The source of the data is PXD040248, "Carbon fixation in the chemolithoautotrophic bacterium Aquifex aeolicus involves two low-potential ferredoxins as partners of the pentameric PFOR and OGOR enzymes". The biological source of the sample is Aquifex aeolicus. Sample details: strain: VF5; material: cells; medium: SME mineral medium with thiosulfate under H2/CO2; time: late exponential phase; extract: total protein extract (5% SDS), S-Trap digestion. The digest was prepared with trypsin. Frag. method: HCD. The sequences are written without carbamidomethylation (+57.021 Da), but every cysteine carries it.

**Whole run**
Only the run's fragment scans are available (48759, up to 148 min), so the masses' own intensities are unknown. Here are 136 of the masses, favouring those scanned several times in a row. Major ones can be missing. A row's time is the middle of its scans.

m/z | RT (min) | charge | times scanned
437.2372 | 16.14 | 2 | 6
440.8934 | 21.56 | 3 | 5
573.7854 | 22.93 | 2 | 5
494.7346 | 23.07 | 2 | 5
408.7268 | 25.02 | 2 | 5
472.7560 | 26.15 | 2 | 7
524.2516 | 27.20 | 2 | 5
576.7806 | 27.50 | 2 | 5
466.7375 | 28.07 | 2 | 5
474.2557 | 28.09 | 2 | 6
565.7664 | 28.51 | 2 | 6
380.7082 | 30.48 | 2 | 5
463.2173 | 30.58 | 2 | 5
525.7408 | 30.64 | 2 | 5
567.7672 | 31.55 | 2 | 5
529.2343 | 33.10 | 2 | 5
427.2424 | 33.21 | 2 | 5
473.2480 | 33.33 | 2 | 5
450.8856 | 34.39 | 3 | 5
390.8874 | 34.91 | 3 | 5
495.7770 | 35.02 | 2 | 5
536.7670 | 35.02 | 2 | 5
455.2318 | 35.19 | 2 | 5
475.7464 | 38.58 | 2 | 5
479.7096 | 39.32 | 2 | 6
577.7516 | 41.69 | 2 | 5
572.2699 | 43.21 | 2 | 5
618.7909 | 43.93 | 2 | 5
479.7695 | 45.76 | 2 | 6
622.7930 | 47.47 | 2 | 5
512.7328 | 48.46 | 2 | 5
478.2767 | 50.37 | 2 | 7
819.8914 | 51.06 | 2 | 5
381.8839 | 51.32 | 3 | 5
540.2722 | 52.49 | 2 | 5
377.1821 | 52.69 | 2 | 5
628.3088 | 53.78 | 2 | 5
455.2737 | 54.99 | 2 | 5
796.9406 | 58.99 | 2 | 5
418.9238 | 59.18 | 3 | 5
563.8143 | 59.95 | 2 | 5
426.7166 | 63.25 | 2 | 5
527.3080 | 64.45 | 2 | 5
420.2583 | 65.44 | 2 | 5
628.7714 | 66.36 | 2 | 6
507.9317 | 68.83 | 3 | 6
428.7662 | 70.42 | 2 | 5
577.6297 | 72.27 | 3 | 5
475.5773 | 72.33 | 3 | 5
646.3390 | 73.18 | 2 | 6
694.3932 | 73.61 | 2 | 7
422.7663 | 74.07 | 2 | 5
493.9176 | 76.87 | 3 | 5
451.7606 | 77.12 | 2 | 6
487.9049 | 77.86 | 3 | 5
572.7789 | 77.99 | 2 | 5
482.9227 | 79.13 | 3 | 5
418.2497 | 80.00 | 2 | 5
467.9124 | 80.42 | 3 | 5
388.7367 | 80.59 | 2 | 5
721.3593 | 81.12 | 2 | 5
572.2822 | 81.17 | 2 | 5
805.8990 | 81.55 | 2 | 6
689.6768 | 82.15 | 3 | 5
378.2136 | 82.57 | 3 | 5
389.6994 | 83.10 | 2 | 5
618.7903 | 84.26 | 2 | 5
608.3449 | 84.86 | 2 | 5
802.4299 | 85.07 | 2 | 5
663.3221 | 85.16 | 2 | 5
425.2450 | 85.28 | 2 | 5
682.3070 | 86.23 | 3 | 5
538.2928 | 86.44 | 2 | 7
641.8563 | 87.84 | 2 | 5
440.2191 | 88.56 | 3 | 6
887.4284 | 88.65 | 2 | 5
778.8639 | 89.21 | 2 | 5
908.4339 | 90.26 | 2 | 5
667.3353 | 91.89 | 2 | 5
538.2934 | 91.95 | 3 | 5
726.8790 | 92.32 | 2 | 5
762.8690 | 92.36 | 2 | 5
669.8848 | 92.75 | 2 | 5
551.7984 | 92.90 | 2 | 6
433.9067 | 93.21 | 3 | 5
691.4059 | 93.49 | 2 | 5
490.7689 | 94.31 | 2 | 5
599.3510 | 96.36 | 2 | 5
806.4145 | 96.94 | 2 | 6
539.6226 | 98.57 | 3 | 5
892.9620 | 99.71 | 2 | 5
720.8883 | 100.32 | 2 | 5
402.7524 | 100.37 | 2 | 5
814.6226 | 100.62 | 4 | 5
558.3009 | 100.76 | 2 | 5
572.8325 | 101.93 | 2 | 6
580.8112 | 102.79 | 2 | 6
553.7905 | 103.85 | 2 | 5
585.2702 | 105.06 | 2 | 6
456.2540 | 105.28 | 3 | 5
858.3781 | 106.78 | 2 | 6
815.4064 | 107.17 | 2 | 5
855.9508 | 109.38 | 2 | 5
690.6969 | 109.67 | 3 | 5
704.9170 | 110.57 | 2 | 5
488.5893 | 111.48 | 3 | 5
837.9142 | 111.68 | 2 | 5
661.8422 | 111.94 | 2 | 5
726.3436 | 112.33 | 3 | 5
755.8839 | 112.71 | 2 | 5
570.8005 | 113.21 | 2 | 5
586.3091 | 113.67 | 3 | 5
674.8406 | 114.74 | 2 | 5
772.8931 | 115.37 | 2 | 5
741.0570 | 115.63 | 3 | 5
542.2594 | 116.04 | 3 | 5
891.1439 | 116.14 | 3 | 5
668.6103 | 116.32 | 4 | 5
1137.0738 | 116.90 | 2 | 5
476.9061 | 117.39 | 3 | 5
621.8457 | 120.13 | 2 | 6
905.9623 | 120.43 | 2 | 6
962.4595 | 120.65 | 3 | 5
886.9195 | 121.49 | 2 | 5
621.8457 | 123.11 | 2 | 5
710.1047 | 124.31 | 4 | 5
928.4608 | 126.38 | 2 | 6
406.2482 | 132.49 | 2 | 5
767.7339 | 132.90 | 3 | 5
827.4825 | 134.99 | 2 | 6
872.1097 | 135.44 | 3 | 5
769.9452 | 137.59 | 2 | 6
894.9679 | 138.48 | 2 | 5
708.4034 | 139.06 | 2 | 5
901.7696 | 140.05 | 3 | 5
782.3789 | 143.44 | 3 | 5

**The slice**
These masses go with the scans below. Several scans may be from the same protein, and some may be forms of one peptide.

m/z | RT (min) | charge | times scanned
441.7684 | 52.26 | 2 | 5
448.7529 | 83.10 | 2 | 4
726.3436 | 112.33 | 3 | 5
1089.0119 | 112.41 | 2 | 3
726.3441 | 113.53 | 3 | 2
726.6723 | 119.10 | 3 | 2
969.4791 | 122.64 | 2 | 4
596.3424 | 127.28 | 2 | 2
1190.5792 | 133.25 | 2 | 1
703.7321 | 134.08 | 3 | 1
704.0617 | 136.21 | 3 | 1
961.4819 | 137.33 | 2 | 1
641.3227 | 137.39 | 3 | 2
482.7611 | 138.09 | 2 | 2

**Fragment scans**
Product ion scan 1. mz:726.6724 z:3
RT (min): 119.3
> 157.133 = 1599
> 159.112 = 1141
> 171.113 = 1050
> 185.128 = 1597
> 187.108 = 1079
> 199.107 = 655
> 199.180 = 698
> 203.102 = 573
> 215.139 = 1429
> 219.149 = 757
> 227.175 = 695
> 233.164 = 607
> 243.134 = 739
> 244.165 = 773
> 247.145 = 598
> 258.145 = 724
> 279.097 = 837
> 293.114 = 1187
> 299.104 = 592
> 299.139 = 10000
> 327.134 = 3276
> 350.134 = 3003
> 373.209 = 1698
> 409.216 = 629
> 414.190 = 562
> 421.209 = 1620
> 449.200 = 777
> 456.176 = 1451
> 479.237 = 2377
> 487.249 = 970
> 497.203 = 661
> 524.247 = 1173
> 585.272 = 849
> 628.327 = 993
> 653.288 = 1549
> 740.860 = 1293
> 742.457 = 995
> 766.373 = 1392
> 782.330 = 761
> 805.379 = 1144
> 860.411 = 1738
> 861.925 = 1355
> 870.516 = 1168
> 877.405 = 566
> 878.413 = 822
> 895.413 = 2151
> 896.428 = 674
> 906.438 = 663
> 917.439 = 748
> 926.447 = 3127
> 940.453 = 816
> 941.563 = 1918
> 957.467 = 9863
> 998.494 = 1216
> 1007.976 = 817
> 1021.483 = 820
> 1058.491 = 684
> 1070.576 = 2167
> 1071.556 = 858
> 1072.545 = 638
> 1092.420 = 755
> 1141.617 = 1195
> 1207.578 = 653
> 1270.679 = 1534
Suggested sequence: YYELEN[+0.9840]SAHLPPFENPEK
ID confidence: probable
Protein: AB hydrolase-1 domain-containing protein (aq_327, O66664)
Annotation: {"y3": 373.209, "y3++": 187.108, "y4": 487.249, "y7": 860.411, "y8": 957.467, "y8++": 479.237, "y13++": 740.860, "y14++": 805.379, "y15++": 861.925, "y16++": 926.447, "y17++": 1007.976, "b2": 327.134, "b3": 456.176, "y2-H2O": 258.145, "y8-NH3": 940.453, "y16-H2O++": 917.439, "a2": 299.139, "internal EL-CO": 215.139, "internal EL": 243.134, "internal YE": 293.114}

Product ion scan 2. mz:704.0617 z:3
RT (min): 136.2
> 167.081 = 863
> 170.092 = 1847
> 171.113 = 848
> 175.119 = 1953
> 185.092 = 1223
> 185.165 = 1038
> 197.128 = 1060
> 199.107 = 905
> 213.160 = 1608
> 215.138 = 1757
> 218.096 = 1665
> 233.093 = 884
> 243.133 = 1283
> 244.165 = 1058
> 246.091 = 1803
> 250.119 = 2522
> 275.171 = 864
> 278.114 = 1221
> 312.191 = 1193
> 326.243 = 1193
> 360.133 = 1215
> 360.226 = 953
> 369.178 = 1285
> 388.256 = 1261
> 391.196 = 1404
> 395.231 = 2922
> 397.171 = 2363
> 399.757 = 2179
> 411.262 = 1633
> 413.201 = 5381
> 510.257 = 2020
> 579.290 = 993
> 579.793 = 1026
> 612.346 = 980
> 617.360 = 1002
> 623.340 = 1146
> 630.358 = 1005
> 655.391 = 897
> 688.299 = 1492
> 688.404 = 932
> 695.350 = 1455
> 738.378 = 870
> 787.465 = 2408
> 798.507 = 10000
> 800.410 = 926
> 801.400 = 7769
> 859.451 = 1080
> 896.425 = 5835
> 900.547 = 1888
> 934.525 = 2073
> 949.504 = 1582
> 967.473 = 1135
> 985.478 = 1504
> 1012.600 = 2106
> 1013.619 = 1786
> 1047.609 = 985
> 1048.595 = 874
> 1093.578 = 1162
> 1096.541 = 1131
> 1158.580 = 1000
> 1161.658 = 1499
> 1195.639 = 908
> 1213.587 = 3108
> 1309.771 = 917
Suggested sequence: KDN[+0.9840]TDLLPSIDVPTLVIAGK
ID confidence: probable
Protein: AB hydrolase-1 domain-containing protein (aq_327, O66664)
Annotation: {"y3": 275.171, "y4": 388.256, "y5++": 244.165, "y8": 798.507, "y8++": 399.757, "y10": 1012.600, "y13": 1309.771, "y13++": 655.391, "b7": 801.400, "b9": 985.478, "b11": 1213.587, "b9-H2O": 967.473, "internal PTL": 312.191, "internal LVI": 326.243, "internal LLPS": 411.262, "internal PSID": 413.201}

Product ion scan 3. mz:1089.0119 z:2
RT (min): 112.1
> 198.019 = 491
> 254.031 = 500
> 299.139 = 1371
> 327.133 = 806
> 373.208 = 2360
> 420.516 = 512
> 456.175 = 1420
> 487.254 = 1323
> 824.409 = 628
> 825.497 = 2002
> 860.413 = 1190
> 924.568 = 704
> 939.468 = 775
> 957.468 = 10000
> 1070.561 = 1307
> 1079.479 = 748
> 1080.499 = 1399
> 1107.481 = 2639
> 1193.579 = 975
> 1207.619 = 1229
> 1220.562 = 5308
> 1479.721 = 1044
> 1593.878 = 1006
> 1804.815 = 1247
Relative to scan 1, the neutral mass is about 0.99 Da lighter. Recurring here: that scan's b2, b3, y3, y4, y7 and y8.
Suggested sequence: YYELENSAHLPPFENPEK
ID confidence: secure
Protein: AB hydrolase-1 domain-containing protein (aq_327, O66664)
Annotation: {"y3": 373.208, "y4": 487.254, "y7": 860.413, "y8": 957.468, "y9": 1070.561, "y10": 1207.619, "y13": 1479.721, "b2": 327.133, "b3": 456.175, "b9": 1107.481, "b10": 1220.562, "b15": 1804.815, "y8-H2O": 939.468, "a2": 299.139, "a9": 1079.479, "prec-NH3++": 1080.499}

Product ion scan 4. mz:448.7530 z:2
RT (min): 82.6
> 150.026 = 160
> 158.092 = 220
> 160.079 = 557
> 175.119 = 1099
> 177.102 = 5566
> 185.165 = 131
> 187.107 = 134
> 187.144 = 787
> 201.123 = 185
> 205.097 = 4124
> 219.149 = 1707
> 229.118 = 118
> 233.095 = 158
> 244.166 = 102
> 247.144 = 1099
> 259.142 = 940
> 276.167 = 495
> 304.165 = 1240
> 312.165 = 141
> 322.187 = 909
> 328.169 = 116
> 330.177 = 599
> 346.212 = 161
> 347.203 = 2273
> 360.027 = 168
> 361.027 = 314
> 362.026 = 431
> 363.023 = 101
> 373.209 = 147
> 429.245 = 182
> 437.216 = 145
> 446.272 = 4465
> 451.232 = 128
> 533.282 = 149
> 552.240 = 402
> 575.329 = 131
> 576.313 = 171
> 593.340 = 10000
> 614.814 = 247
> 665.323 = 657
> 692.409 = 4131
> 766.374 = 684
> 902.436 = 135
Suggested sequence: GFVFVATR
ID confidence: secure
Protein: AB hydrolase-1 domain-containing protein (aq_327, O66664)
Annotation: {"y1": 175.119, "y2": 276.167, "y3": 347.203, "y4": 446.272, "y5": 593.340, "y6": 692.409, "b2": 205.097, "b3": 304.165, "b4": 451.232, "y1-NH3": 158.092, "y2-NH3": 259.142, "y3-NH3": 330.177, "y4-NH3": 429.245, "y5-H2O": 575.329, "y5-NH3": 576.313, "a2": 177.102, "internal FV-CO": 219.149, "internal FV": 247.144, "internal VFV": 346.212}

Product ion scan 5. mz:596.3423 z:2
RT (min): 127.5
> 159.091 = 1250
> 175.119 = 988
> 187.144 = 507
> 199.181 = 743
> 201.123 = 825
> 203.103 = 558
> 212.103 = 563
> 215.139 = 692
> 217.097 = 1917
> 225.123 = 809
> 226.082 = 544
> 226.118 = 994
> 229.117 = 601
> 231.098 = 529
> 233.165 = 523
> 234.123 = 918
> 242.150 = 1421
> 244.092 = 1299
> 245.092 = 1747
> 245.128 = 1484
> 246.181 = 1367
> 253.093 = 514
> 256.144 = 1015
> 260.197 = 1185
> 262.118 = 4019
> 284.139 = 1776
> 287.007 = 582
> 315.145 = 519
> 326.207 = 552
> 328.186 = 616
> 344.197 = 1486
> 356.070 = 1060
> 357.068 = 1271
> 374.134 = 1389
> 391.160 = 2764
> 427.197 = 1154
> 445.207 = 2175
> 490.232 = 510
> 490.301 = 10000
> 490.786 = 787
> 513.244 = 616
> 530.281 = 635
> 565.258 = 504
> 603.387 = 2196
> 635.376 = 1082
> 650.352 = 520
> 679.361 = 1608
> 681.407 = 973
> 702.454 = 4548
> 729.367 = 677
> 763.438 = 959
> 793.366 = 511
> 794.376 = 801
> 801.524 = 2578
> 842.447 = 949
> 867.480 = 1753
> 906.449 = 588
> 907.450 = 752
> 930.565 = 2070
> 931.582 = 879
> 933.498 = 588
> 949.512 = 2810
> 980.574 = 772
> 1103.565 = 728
Suggested sequence: FNEVVIPFVK
ID confidence: secure
Protein: AB hydrolase-1 domain-containing protein (aq_327, O66664)
Annotation: {"y2": 246.181, "y4": 490.301, "y5": 603.387, "y6": 702.454, "y7": 801.524, "y8": 930.565, "b2": 262.118, "b3": 391.160, "b4": 490.232, "b2-NH3": 245.092, "b3-NH3": 374.134, "a2": 234.123, "internal EV-CO": 201.123, "internal NE-H2O": 226.082, "internal EV": 229.117, "internal NE": 244.092, "internal PF": 245.128, "internal EVV": 328.186, "internal PFV": 344.197}

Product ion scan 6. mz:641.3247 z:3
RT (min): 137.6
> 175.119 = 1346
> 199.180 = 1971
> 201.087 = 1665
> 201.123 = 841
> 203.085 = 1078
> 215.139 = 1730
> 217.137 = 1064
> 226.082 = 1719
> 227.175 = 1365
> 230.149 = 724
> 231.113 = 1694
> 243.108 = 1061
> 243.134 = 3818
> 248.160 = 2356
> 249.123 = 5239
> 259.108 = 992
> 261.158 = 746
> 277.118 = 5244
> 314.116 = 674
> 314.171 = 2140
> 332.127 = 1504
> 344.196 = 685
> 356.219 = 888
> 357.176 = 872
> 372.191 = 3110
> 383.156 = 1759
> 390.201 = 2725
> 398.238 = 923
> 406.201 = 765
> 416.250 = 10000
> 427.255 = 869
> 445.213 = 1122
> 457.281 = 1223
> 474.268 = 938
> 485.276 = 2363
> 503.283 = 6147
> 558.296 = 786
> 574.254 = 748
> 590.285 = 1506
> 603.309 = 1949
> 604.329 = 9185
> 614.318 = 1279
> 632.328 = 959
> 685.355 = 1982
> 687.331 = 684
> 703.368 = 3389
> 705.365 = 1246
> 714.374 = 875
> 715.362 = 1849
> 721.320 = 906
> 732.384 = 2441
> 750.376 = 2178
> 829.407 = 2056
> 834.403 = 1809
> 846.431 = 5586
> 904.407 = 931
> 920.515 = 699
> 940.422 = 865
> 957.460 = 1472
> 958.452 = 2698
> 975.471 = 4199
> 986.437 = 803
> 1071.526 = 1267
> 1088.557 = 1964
Suggested sequence: EFLIEAMLENQTSPATK
ID confidence: secure
Protein: AB hydrolase-1 domain-containing protein (aq_327, O66664)
Annotation: {"y2": 248.160, "y4": 416.250, "y6": 604.329, "y7": 732.384, "y8": 846.431, "y9": 975.471, "y10": 1088.557, "b2": 277.118, "b3": 390.201, "b4": 503.283, "b5": 632.328, "b6": 703.368, "b7": 834.403, "y2-H2O": 230.149, "y4-H2O": 398.238, "y7-H2O": 714.374, "y7-NH3": 715.362, "y8-NH3": 829.407, "y9-H2O": 957.460, "y9-NH3": 958.452, "y10-NH3": 1071.526, "b2-H2O": 259.108, "b3-H2O": 372.191, "b4-H2O": 485.276, "b5-H2O": 614.318, "b6-H2O": 685.355, "a2": 249.123, "internal LI-CO": 199.180, "internal EA": 201.087, "internal AM": 203.085, "internal IE-CO": 215.139, "internal LI": 227.175, "internal NQ": 243.108, "internal IE": 243.134, "internal FL": 261.158, "internal EAM-H2O": 314.116, "internal IEA": 314.171, "internal EAM": 332.127, "internal LIE": 356.219, "internal LEN": 357.176, "internal LIEA": 427.255, "internal IEAM": 445.213}

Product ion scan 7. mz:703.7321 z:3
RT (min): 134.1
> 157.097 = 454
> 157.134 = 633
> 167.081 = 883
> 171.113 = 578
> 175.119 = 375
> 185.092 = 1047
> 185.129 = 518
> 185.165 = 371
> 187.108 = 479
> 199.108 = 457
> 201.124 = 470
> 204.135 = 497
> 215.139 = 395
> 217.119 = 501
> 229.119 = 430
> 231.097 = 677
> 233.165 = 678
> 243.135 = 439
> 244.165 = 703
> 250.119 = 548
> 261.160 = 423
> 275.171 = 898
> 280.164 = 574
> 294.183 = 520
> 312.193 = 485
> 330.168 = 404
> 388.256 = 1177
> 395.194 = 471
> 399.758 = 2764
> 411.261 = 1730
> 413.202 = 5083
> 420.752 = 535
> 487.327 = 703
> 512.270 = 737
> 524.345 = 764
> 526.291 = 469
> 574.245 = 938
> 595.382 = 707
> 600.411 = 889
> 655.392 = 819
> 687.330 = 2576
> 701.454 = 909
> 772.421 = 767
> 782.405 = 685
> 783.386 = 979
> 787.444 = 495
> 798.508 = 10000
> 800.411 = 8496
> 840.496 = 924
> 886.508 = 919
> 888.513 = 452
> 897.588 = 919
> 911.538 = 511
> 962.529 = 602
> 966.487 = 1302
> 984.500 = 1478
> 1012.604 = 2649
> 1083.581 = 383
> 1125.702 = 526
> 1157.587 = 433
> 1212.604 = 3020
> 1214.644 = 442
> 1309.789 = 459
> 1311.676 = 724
Against scan 2, the neutral mass is about 0.99 Da lighter. The peaks in common include that scan's y3, y4, y5++, y8, y8++, y10, y13 and y13++. Moved by the same mass: that scan's b7 to 800.411, b9 to 984.500, b11 to 1212.604.
Suggested sequence: KDNTDLLPSIDVPTLVIAGK
ID confidence: secure
Protein: AB hydrolase-1 domain-containing protein (aq_327, O66664)
Annotation: {"y2": 204.135, "y3": 275.171, "y4": 388.256, "y5": 487.327, "y5++": 244.165, "y6": 600.411, "y7": 701.454, "y8": 798.508, "y8++": 399.758, "y9": 897.588, "y10": 1012.604, "y11": 1125.702, "y13": 1309.789, "y13++": 655.392, "b5": 574.245, "b6": 687.330, "b7": 800.411, "b9": 984.500, "b11": 1212.604, "b12": 1311.676, "y2-NH3": 187.108, "b7-H2O": 782.405, "b7-NH3": 783.386, "b9-H2O": 966.487, "a7": 772.421, "internal PS-CO": 157.097, "internal IA-CO": 157.134, "internal PS-H2O": 167.081, "internal PT-CO": 171.113, "internal PS": 185.092, "internal IA": 185.129, "internal PT": 199.108, "internal SI": 201.124, "internal TL": 215.139, "internal DL": 229.119, "internal PTL-H2O": 294.183, "internal PTL": 312.193, "internal TDL": 330.168, "internal LLPS": 411.261, "internal PSID": 413.202, "internal PSIDV": 512.270, "internal PTLVI": 524.345, "internal PTLVIA": 595.382}

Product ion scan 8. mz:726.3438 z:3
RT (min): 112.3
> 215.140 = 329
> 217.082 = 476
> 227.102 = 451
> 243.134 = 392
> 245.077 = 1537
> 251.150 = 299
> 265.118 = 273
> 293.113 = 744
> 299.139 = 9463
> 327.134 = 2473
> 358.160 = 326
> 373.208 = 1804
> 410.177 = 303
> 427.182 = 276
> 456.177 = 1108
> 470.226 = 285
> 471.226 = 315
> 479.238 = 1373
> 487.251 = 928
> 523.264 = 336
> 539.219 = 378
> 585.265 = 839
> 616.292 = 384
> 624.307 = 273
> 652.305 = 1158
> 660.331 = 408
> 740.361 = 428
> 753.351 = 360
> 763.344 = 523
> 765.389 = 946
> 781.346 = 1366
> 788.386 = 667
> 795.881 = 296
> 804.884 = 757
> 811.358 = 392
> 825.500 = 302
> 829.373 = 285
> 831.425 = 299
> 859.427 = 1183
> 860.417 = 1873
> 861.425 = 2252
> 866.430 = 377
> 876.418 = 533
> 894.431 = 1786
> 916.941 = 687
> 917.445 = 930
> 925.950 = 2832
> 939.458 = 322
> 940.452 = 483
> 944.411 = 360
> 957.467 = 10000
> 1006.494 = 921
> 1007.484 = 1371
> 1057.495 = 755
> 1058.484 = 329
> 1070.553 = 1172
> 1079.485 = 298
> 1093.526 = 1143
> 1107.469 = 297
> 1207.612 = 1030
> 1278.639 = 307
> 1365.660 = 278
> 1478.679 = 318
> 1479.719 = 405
Same neutral mass as scan 3, in a different charge state and at about the same time. The peaks in common include that scan's b9, y3, y4, y7, y8, y9, y10 and y13.
Suggested sequence: YYELENSAHLPPFENPEK
ID confidence: secure
Protein: AB hydrolase-1 domain-containing protein (aq_327, O66664)
Annotation: {"y3": 373.208, "y4": 487.251, "y5": 616.292, "y7": 860.417, "y8": 957.467, "y8++": 479.238, "y9": 1070.553, "y10": 1207.612, "y11": 1278.639, "y12": 1365.660, "y13": 1479.719, "y13++": 740.361, "y14++": 804.884, "y15++": 861.425, "y16++": 925.950, "y17++": 1007.484, "b2": 327.134, "b3": 456.177, "b9": 1107.469, "y4-NH3": 470.226, "y8-H2O": 939.458, "y8-NH3": 940.452, "y14-H2O++": 795.881, "y16-H2O++": 916.941, "y16-NH3++": 917.445, "a2": 299.139, "a9": 1079.485, "internal EL-CO": 215.140, "internal PE": 227.102, "internal EL": 243.134, "internal HL": 251.150, "internal YE-CO": 265.118, "internal YE": 293.113, "internal NSAH": 410.177, "internal PPFE": 471.226, "internal PPFEN": 585.265}

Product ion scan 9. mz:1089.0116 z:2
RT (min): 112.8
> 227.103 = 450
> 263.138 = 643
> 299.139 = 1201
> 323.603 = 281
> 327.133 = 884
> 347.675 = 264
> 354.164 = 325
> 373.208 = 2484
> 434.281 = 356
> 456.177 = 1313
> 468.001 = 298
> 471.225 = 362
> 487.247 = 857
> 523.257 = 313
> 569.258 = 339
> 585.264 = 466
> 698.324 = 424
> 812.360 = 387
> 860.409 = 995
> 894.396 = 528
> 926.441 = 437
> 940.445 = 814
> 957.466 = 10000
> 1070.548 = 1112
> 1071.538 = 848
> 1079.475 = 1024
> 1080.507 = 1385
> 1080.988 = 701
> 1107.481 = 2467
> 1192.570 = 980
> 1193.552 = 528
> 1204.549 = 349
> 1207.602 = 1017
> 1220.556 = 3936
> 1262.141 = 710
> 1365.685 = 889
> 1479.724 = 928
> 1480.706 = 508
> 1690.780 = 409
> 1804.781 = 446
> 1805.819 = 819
The same precursor as scan 3. Shared peaks include that scan's b10, y3, y4, y7, y8, y9, y10 and y13.
Suggested sequence: YYELENSAHLPPFENPEK
ID confidence: secure
Protein: AB hydrolase-1 domain-containing protein (aq_327, O66664)
Annotation: {"y3": 373.208, "y4": 487.247, "y7": 860.409, "y8": 957.466, "y9": 1070.548, "y10": 1207.602, "y12": 1365.685, "y13": 1479.724, "b2": 327.133, "b3": 456.177, "b4": 569.258, "b6": 812.360, "b9": 1107.481, "b10": 1220.556, "b14": 1690.780, "y8-NH3": 940.445, "b15-NH3++": 894.396, "a2": 299.139, "a9": 1079.475, "prec-NH3++": 1080.507, "internal PE": 227.103, "internal PPFE": 471.225, "internal PPFEN": 585.264}

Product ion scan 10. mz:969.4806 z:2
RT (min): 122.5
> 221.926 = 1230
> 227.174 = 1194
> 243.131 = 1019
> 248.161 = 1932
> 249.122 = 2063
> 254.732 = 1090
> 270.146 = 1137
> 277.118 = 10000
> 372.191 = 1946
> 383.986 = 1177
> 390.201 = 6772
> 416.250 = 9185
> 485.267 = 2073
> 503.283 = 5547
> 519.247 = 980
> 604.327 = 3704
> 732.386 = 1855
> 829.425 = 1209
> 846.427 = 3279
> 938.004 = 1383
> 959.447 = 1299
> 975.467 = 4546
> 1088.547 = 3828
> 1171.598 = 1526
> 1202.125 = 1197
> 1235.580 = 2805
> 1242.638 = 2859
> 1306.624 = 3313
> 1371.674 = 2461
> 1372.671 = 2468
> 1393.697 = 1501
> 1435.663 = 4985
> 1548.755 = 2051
Against scan 6, the neutral mass is about 15.99 Da heavier. Recurring here: that scan's b4, y2, y4, y6, y7, y8, y9 and y10.
Suggested sequence: EFLIEAM[+15.9949]LENQTSPATK
ID confidence: secure
Protein: AB hydrolase-1 domain-containing protein (aq_327, O66664)
Annotation: {"y2": 248.161, "y4": 416.250, "y6": 604.327, "y7": 732.386, "y8": 846.427, "y9": 975.467, "y10": 1088.547, "y11": 1235.580, "y12": 1306.624, "y14": 1548.755, "b2": 277.118, "b3": 390.201, "b4": 503.283, "b12": 1435.663, "y13-CH4SO": 1371.674, "b3-H2O": 372.191, "b4-H2O": 485.267, "a2": 249.122, "internal LI": 227.174, "internal IE": 243.131, "internal PAT": 270.146, "y13-CH4SO M+1": 1372.671}

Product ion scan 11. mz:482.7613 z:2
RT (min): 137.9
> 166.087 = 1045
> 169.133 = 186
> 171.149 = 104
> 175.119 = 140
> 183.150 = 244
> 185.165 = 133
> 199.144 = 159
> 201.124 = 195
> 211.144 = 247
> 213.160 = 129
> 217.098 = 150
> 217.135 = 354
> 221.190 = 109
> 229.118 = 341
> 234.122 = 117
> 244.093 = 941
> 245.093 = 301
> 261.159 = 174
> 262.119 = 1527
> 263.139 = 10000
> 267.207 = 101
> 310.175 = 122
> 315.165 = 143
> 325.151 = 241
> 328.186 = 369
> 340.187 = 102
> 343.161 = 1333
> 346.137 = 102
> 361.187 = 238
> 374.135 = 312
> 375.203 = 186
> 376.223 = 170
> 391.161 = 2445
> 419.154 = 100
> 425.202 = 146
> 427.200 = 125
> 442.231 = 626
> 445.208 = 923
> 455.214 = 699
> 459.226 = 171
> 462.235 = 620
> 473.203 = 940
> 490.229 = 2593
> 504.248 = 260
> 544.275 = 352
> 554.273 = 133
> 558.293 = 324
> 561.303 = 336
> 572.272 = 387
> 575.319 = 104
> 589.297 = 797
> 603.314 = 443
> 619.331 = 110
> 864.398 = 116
Relative to scan 5, this peptide measures about 227.16 Da lighter. The peaks in common include scan 5's b2, b3 and b4. Shifted by that mass: scan 5's y4 to 263.139 (y2 here), y5 to 376.223 (y3 here).
Suggested sequence: FNEVVIPF
ID confidence: secure
Protein: AB hydrolase-1 domain-containing protein (aq_327, O66664)
Annotation: {"y1": 166.087, "y2": 263.139, "y3": 376.223, "b2": 262.119, "b3": 391.161, "b4": 490.229, "b5": 589.297, "b2-NH3": 245.093, "b3-NH3": 374.135, "b4-NH3": 473.203, "b5-NH3": 572.272, "a2": 234.122, "a4": 462.235, "a5": 561.303, "internal VV-CO": 171.149, "internal IP-CO": 183.150, "internal VI-CO": 185.165, "internal VV": 199.144, "internal EV-CO": 201.124, "internal IP": 211.144, "internal VI": 213.160, "internal EV": 229.118, "internal NE": 244.093, "internal EVV-H2O": 310.175, "internal NEV-H2O": 325.151, "internal EVV": 328.186, "internal NEV": 343.161, "internal NEVV": 442.231}

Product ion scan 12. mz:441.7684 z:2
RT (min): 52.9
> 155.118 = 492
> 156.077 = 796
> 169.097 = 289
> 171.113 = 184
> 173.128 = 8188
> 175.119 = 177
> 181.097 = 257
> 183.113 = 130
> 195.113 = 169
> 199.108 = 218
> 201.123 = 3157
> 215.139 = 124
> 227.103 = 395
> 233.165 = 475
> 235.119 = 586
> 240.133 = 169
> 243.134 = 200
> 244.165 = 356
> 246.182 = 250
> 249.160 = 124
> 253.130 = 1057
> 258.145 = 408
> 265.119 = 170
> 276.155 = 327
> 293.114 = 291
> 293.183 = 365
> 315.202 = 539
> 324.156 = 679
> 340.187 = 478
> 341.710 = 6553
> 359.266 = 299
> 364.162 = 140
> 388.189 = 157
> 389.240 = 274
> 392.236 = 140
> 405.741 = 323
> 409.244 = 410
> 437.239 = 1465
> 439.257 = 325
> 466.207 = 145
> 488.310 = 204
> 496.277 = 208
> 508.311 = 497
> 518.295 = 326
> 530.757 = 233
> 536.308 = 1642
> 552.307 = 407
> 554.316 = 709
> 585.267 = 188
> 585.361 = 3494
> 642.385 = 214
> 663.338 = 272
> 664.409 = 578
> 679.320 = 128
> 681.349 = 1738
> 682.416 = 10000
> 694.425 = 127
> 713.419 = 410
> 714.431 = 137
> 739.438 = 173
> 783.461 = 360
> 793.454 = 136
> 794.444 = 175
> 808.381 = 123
Suggested sequence: VTPPEIVK
ID confidence: secure
Protein: AB hydrolase-1 domain-containing protein (aq_327, O66664)
Annotation: {"y2": 246.182, "y3": 359.266, "y4": 488.310, "y5": 585.361, "y5++": 293.183, "y6": 682.416, "y6++": 341.710, "y7": 783.461, "y7++": 392.236, "b2": 201.123, "y6-H2O": 664.409, "b2-H2O": 183.113, "a2": 173.128, "internal TP-CO": 171.113, "internal TP-H2O": 181.097, "internal PP": 195.113, "internal TP": 199.108, "internal EI-CO": 215.139, "internal PE": 227.103, "internal EI": 243.134, "internal PPE": 324.156, "internal PEI": 340.187, "internal PPEI": 437.239, "internal PEIV": 439.257, "internal PPEIV": 536.308}

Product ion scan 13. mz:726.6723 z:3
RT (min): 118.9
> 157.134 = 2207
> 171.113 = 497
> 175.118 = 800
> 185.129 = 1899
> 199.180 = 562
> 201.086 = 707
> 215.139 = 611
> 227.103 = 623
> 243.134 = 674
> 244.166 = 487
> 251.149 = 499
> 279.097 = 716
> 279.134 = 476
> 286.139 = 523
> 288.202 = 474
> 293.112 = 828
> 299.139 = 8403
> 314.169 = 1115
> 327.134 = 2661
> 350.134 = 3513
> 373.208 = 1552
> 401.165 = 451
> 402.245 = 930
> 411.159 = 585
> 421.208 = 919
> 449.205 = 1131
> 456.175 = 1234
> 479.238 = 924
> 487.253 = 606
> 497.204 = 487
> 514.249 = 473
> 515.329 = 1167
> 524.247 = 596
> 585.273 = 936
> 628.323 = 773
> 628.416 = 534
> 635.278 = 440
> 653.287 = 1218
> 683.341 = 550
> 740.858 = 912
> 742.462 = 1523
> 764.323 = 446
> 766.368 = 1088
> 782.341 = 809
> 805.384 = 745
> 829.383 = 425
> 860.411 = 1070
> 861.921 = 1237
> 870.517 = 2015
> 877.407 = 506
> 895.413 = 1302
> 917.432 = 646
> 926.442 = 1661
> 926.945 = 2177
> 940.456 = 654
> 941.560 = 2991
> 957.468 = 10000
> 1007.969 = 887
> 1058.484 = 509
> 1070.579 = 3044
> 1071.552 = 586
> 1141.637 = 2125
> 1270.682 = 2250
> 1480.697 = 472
The same precursor as scan 1 and at about the same time. Recurring here: that scan's y7, y8, y8++, y13++, y14++, y15++, y16++ and y17++.
Suggested sequence: YYELEN[+0.9840]SAHLPPFENPEK
ID confidence: secure
Protein: AB hydrolase-1 domain-containing protein (aq_327, O66664)
Annotation: {"y3": 373.208, "y4": 487.253, "y7": 860.411, "y8": 957.468, "y8++": 479.238, "y12++": 683.341, "y13": 1480.697, "y13++": 740.858, "y14++": 805.384, "y15++": 861.921, "y16++": 926.442, "y17++": 1007.969, "b2": 327.134, "b3": 456.175, "y8-NH3": 940.456, "y16-H2O++": 917.432, "a2": 299.139, "internal EL-CO": 215.139, "internal PE": 227.103, "internal EL": 243.134, "internal HL": 251.149, "internal YE": 293.112, "internal N[+0.9840]SAH": 411.159, "y16++ M+1": 926.945}

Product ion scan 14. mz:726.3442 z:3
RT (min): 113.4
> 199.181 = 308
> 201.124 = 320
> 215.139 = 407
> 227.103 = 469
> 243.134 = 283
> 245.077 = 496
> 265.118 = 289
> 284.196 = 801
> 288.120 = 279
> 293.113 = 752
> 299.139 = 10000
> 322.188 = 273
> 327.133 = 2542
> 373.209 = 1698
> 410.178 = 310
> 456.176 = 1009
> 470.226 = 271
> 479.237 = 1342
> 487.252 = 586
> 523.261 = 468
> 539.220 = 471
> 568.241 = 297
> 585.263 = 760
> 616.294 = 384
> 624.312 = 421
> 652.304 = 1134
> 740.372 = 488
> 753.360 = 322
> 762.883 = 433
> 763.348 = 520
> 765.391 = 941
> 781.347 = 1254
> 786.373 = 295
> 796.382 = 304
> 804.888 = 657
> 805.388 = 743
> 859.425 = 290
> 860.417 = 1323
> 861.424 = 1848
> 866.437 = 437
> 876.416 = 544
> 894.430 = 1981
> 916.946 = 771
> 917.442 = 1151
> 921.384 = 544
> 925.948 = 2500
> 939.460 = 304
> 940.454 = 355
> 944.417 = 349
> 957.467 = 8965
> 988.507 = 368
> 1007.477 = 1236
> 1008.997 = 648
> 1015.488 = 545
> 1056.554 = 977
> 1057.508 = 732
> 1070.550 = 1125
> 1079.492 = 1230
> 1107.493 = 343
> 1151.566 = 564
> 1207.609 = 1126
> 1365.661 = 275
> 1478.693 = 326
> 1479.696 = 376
Same precursor as scan 8. Shared peaks include that scan's y10, y12, y13, y13++, y14++, y15++, y16++ and y17++.
Suggested sequence: YYELENSAHLPPFENPEK
ID confidence: secure
Protein: AB hydrolase-1 domain-containing protein (aq_327, O66664)
Annotation: {"y3": 373.209, "y4": 487.252, "y5": 616.294, "y6": 763.348, "y7": 860.417, "y8": 957.467, "y8++": 479.237, "y9": 1070.550, "y10": 1207.609, "y12": 1365.661, "y13": 1479.696, "y13++": 740.372, "y14++": 804.888, "y15++": 861.424, "y16++": 925.948, "y17++": 1007.477, "b2": 327.133, "b3": 456.176, "y4-NH3": 470.226, "y8-H2O": 939.460, "y8-NH3": 940.454, "y14-NH3++": 796.382, "y16-H2O++": 916.946, "y16-NH3++": 917.442, "a2": 299.139, "internal EL-CO": 215.139, "internal PE": 227.103, "internal EL": 243.134, "internal YE-CO": 265.118, "internal YE": 293.113, "internal AHL": 322.188, "internal NSAH": 410.178, "internal PPFEN": 585.263, "y14++ M+1": 805.388}

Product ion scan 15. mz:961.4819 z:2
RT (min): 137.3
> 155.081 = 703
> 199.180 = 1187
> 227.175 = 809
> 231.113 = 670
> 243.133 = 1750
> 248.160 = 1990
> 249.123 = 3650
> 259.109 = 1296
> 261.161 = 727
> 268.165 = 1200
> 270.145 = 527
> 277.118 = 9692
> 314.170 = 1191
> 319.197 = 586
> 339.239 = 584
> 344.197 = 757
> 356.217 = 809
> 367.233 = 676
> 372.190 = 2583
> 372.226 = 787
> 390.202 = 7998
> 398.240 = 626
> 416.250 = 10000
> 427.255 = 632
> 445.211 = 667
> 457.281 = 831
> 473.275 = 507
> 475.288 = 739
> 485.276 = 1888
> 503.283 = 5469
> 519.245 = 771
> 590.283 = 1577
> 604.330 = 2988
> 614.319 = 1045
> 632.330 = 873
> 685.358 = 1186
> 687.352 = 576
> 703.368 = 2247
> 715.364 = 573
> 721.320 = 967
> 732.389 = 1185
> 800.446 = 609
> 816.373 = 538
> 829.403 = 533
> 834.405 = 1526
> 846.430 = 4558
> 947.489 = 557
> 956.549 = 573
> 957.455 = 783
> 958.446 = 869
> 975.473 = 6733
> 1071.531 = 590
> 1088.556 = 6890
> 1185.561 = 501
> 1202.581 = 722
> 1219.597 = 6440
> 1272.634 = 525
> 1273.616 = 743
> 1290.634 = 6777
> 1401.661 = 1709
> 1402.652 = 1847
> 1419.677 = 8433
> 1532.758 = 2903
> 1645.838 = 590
Same neutral mass as scan 6, in a different charge state and at about the same time. The peaks in common include that scan's b7, y2, y4, y6, y7, y8, y9 and y10.
Suggested sequence: EFLIEAMLENQTSPATK
ID confidence: secure
Protein: AB hydrolase-1 domain-containing protein (aq_327, O66664)
Annotation: {"y2": 248.160, "y3": 319.197, "y4": 416.250, "y6": 604.330, "y7": 732.389, "y8": 846.430, "y9": 975.473, "y10": 1088.556, "y11": 1219.597, "y12": 1290.634, "y14": 1532.758, "y15": 1645.838, "b2": 277.118, "b3": 390.202, "b4": 503.283, "b5": 632.330, "b6": 703.368, "b7": 834.405, "b8": 947.489, "b12": 1419.677, "y4-H2O": 398.240, "y7-NH3": 715.364, "y8-NH3": 829.403, "y9-H2O": 957.455, "y9-NH3": 958.446, "y10-NH3": 1071.531, "y11-NH3": 1202.581, "y12-H2O": 1272.634, "y12-NH3": 1273.616, "b2-H2O": 259.109, "b3-H2O": 372.190, "b4-H2O": 485.276, "b5-H2O": 614.319, "b6-H2O": 685.358, "b12-H2O": 1401.661, "b12-NH3": 1402.652, "a2": 249.123, "a4": 475.288, "internal LI-CO": 199.180, "internal LI": 227.175, "internal IE": 243.133, "internal FL": 261.161, "internal PAT": 270.145, "internal IEA": 314.170, "internal LIE": 356.217, "internal LIEA": 427.255, "internal IEAM": 445.211}

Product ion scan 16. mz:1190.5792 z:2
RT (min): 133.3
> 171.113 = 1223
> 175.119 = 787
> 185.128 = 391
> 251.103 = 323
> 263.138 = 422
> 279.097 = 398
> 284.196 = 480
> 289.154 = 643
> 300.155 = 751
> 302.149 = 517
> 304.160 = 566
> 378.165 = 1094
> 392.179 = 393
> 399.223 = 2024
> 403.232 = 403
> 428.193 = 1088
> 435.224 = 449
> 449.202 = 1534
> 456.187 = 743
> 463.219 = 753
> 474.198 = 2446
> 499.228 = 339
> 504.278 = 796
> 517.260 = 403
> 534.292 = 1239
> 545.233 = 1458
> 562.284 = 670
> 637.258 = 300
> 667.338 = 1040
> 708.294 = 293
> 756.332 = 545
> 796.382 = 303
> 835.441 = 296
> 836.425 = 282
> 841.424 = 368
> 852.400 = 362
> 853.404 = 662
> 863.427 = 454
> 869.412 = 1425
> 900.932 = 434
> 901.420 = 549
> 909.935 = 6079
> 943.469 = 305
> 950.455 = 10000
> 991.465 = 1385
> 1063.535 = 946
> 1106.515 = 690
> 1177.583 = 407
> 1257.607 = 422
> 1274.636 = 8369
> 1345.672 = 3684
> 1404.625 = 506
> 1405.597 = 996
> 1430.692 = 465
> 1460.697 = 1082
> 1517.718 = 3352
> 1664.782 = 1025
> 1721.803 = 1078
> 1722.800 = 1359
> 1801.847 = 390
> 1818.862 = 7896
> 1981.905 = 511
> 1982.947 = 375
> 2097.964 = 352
Suggested sequence: VALDYPGFGDAPNLPGEYTVER
ID confidence: secure
Protein: AB hydrolase-1 domain-containing protein (aq_327, O66664)
Annotation: {"y1": 175.119, "y2": 304.160, "y3": 403.232, "y4": 504.278, "y5": 667.338, "y6": 796.382, "y7": 853.404, "y8": 950.455, "y9": 1063.535, "y10": 1177.583, "y11": 1274.636, "y12": 1345.672, "y13": 1460.697, "y14": 1517.718, "y15": 1664.782, "y16": 1721.803, "y17": 1818.862, "y17++": 909.935, "y18++": 991.465, "b2": 171.113, "b3": 284.196, "b4": 399.223, "b5": 562.284, "b8": 863.427, "b11": 1106.515, "b14": 1430.692, "y11-NH3": 1257.607, "y16-H2O++": 852.400, "y17-NH3": 1801.847, "y17-H2O++": 900.932, "y17-NH3++": 901.420, "a5": 534.292, "internal AL": 185.128, "internal DY-CO": 251.103, "internal DY": 279.097, "internal ALD": 300.155, "internal PGF": 302.149, "internal LDY": 392.179, "internal ALDY": 463.219, "internal PGFGD": 474.198, "internal PGFGDA": 545.233, "y16 M+1": 1722.800}

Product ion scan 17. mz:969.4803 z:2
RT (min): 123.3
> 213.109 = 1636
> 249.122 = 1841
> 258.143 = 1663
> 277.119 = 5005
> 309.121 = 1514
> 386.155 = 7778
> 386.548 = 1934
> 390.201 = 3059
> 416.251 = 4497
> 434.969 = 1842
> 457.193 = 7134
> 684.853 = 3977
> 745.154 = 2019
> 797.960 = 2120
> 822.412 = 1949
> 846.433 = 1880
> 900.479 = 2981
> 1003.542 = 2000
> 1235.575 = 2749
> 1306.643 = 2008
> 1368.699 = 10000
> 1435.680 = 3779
The same precursor as scan 10. The peaks in common include scan 10's b2, b3, b12, y4, y8 and y12.
Suggested sequence: EFLIEAM[+15.9949]LENQTSPATK
ID confidence: probable
Protein: AB hydrolase-1 domain-containing protein (aq_327, O66664)
Annotation: {"y4": 416.251, "y8": 846.433, "y12": 1306.643, "b2": 277.119, "b3": 390.201, "b12": 1435.680, "a2": 249.122}

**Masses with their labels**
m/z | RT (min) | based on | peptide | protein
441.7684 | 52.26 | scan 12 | VTPPEIVK | AB hydrolase-1 domain-containing protein (O66664)
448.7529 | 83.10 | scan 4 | GFVFVATR | AB hydrolase-1 domain-containing protein (O66664)
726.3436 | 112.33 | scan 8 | YYELENSAHLPPFENPEK | AB hydrolase-1 domain-containing protein (O66664)
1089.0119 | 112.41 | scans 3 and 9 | YYELENSAHLPPFENPEK | AB hydrolase-1 domain-containing protein (O66664)
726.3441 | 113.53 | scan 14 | YYELENSAHLPPFENPEK | AB hydrolase-1 domain-containing protein (O66664)
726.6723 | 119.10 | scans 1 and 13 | YYELEN[+0.9840]SAHLPPFENPEK | AB hydrolase-1 domain-containing protein (O66664)
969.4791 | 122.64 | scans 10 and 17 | EFLIEAM[+15.9949]LENQTSPATK | AB hydrolase-1 domain-containing protein (O66664)
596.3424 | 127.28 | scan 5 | FNEVVIPFVK | AB hydrolase-1 domain-containing protein (O66664)
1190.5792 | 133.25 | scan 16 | VALDYPGFGDAPNLPGEYTVER | AB hydrolase-1 domain-containing protein (O66664)
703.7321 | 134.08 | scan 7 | KDNTDLLPSIDVPTLVIAGK | AB hydrolase-1 domain-containing protein (O66664)
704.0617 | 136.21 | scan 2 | KDN[+0.9840]TDLLPSIDVPTLVIAGK | AB hydrolase-1 domain-containing protein (O66664)
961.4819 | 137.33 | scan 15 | EFLIEAMLENQTSPATK | AB hydrolase-1 domain-containing protein (O66664)
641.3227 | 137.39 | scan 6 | EFLIEAMLENQTSPATK | AB hydrolase-1 domain-containing protein (O66664)
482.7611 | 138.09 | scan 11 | FNEVVIPF | AB hydrolase-1 domain-containing protein (O66664)

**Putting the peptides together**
- Scans 1, 2, 3, 4, 5, 6, 7, 8, 9, 10, 11, 12, 13, 14, 15, 16 and 17: 8 peptides of AB hydrolase-1 domain-containing protein (aq_327, O66664). These scans cover residues 38-59, 101-108, 133-149, 181-200, 205-212 and 223-250 of its 256 residues.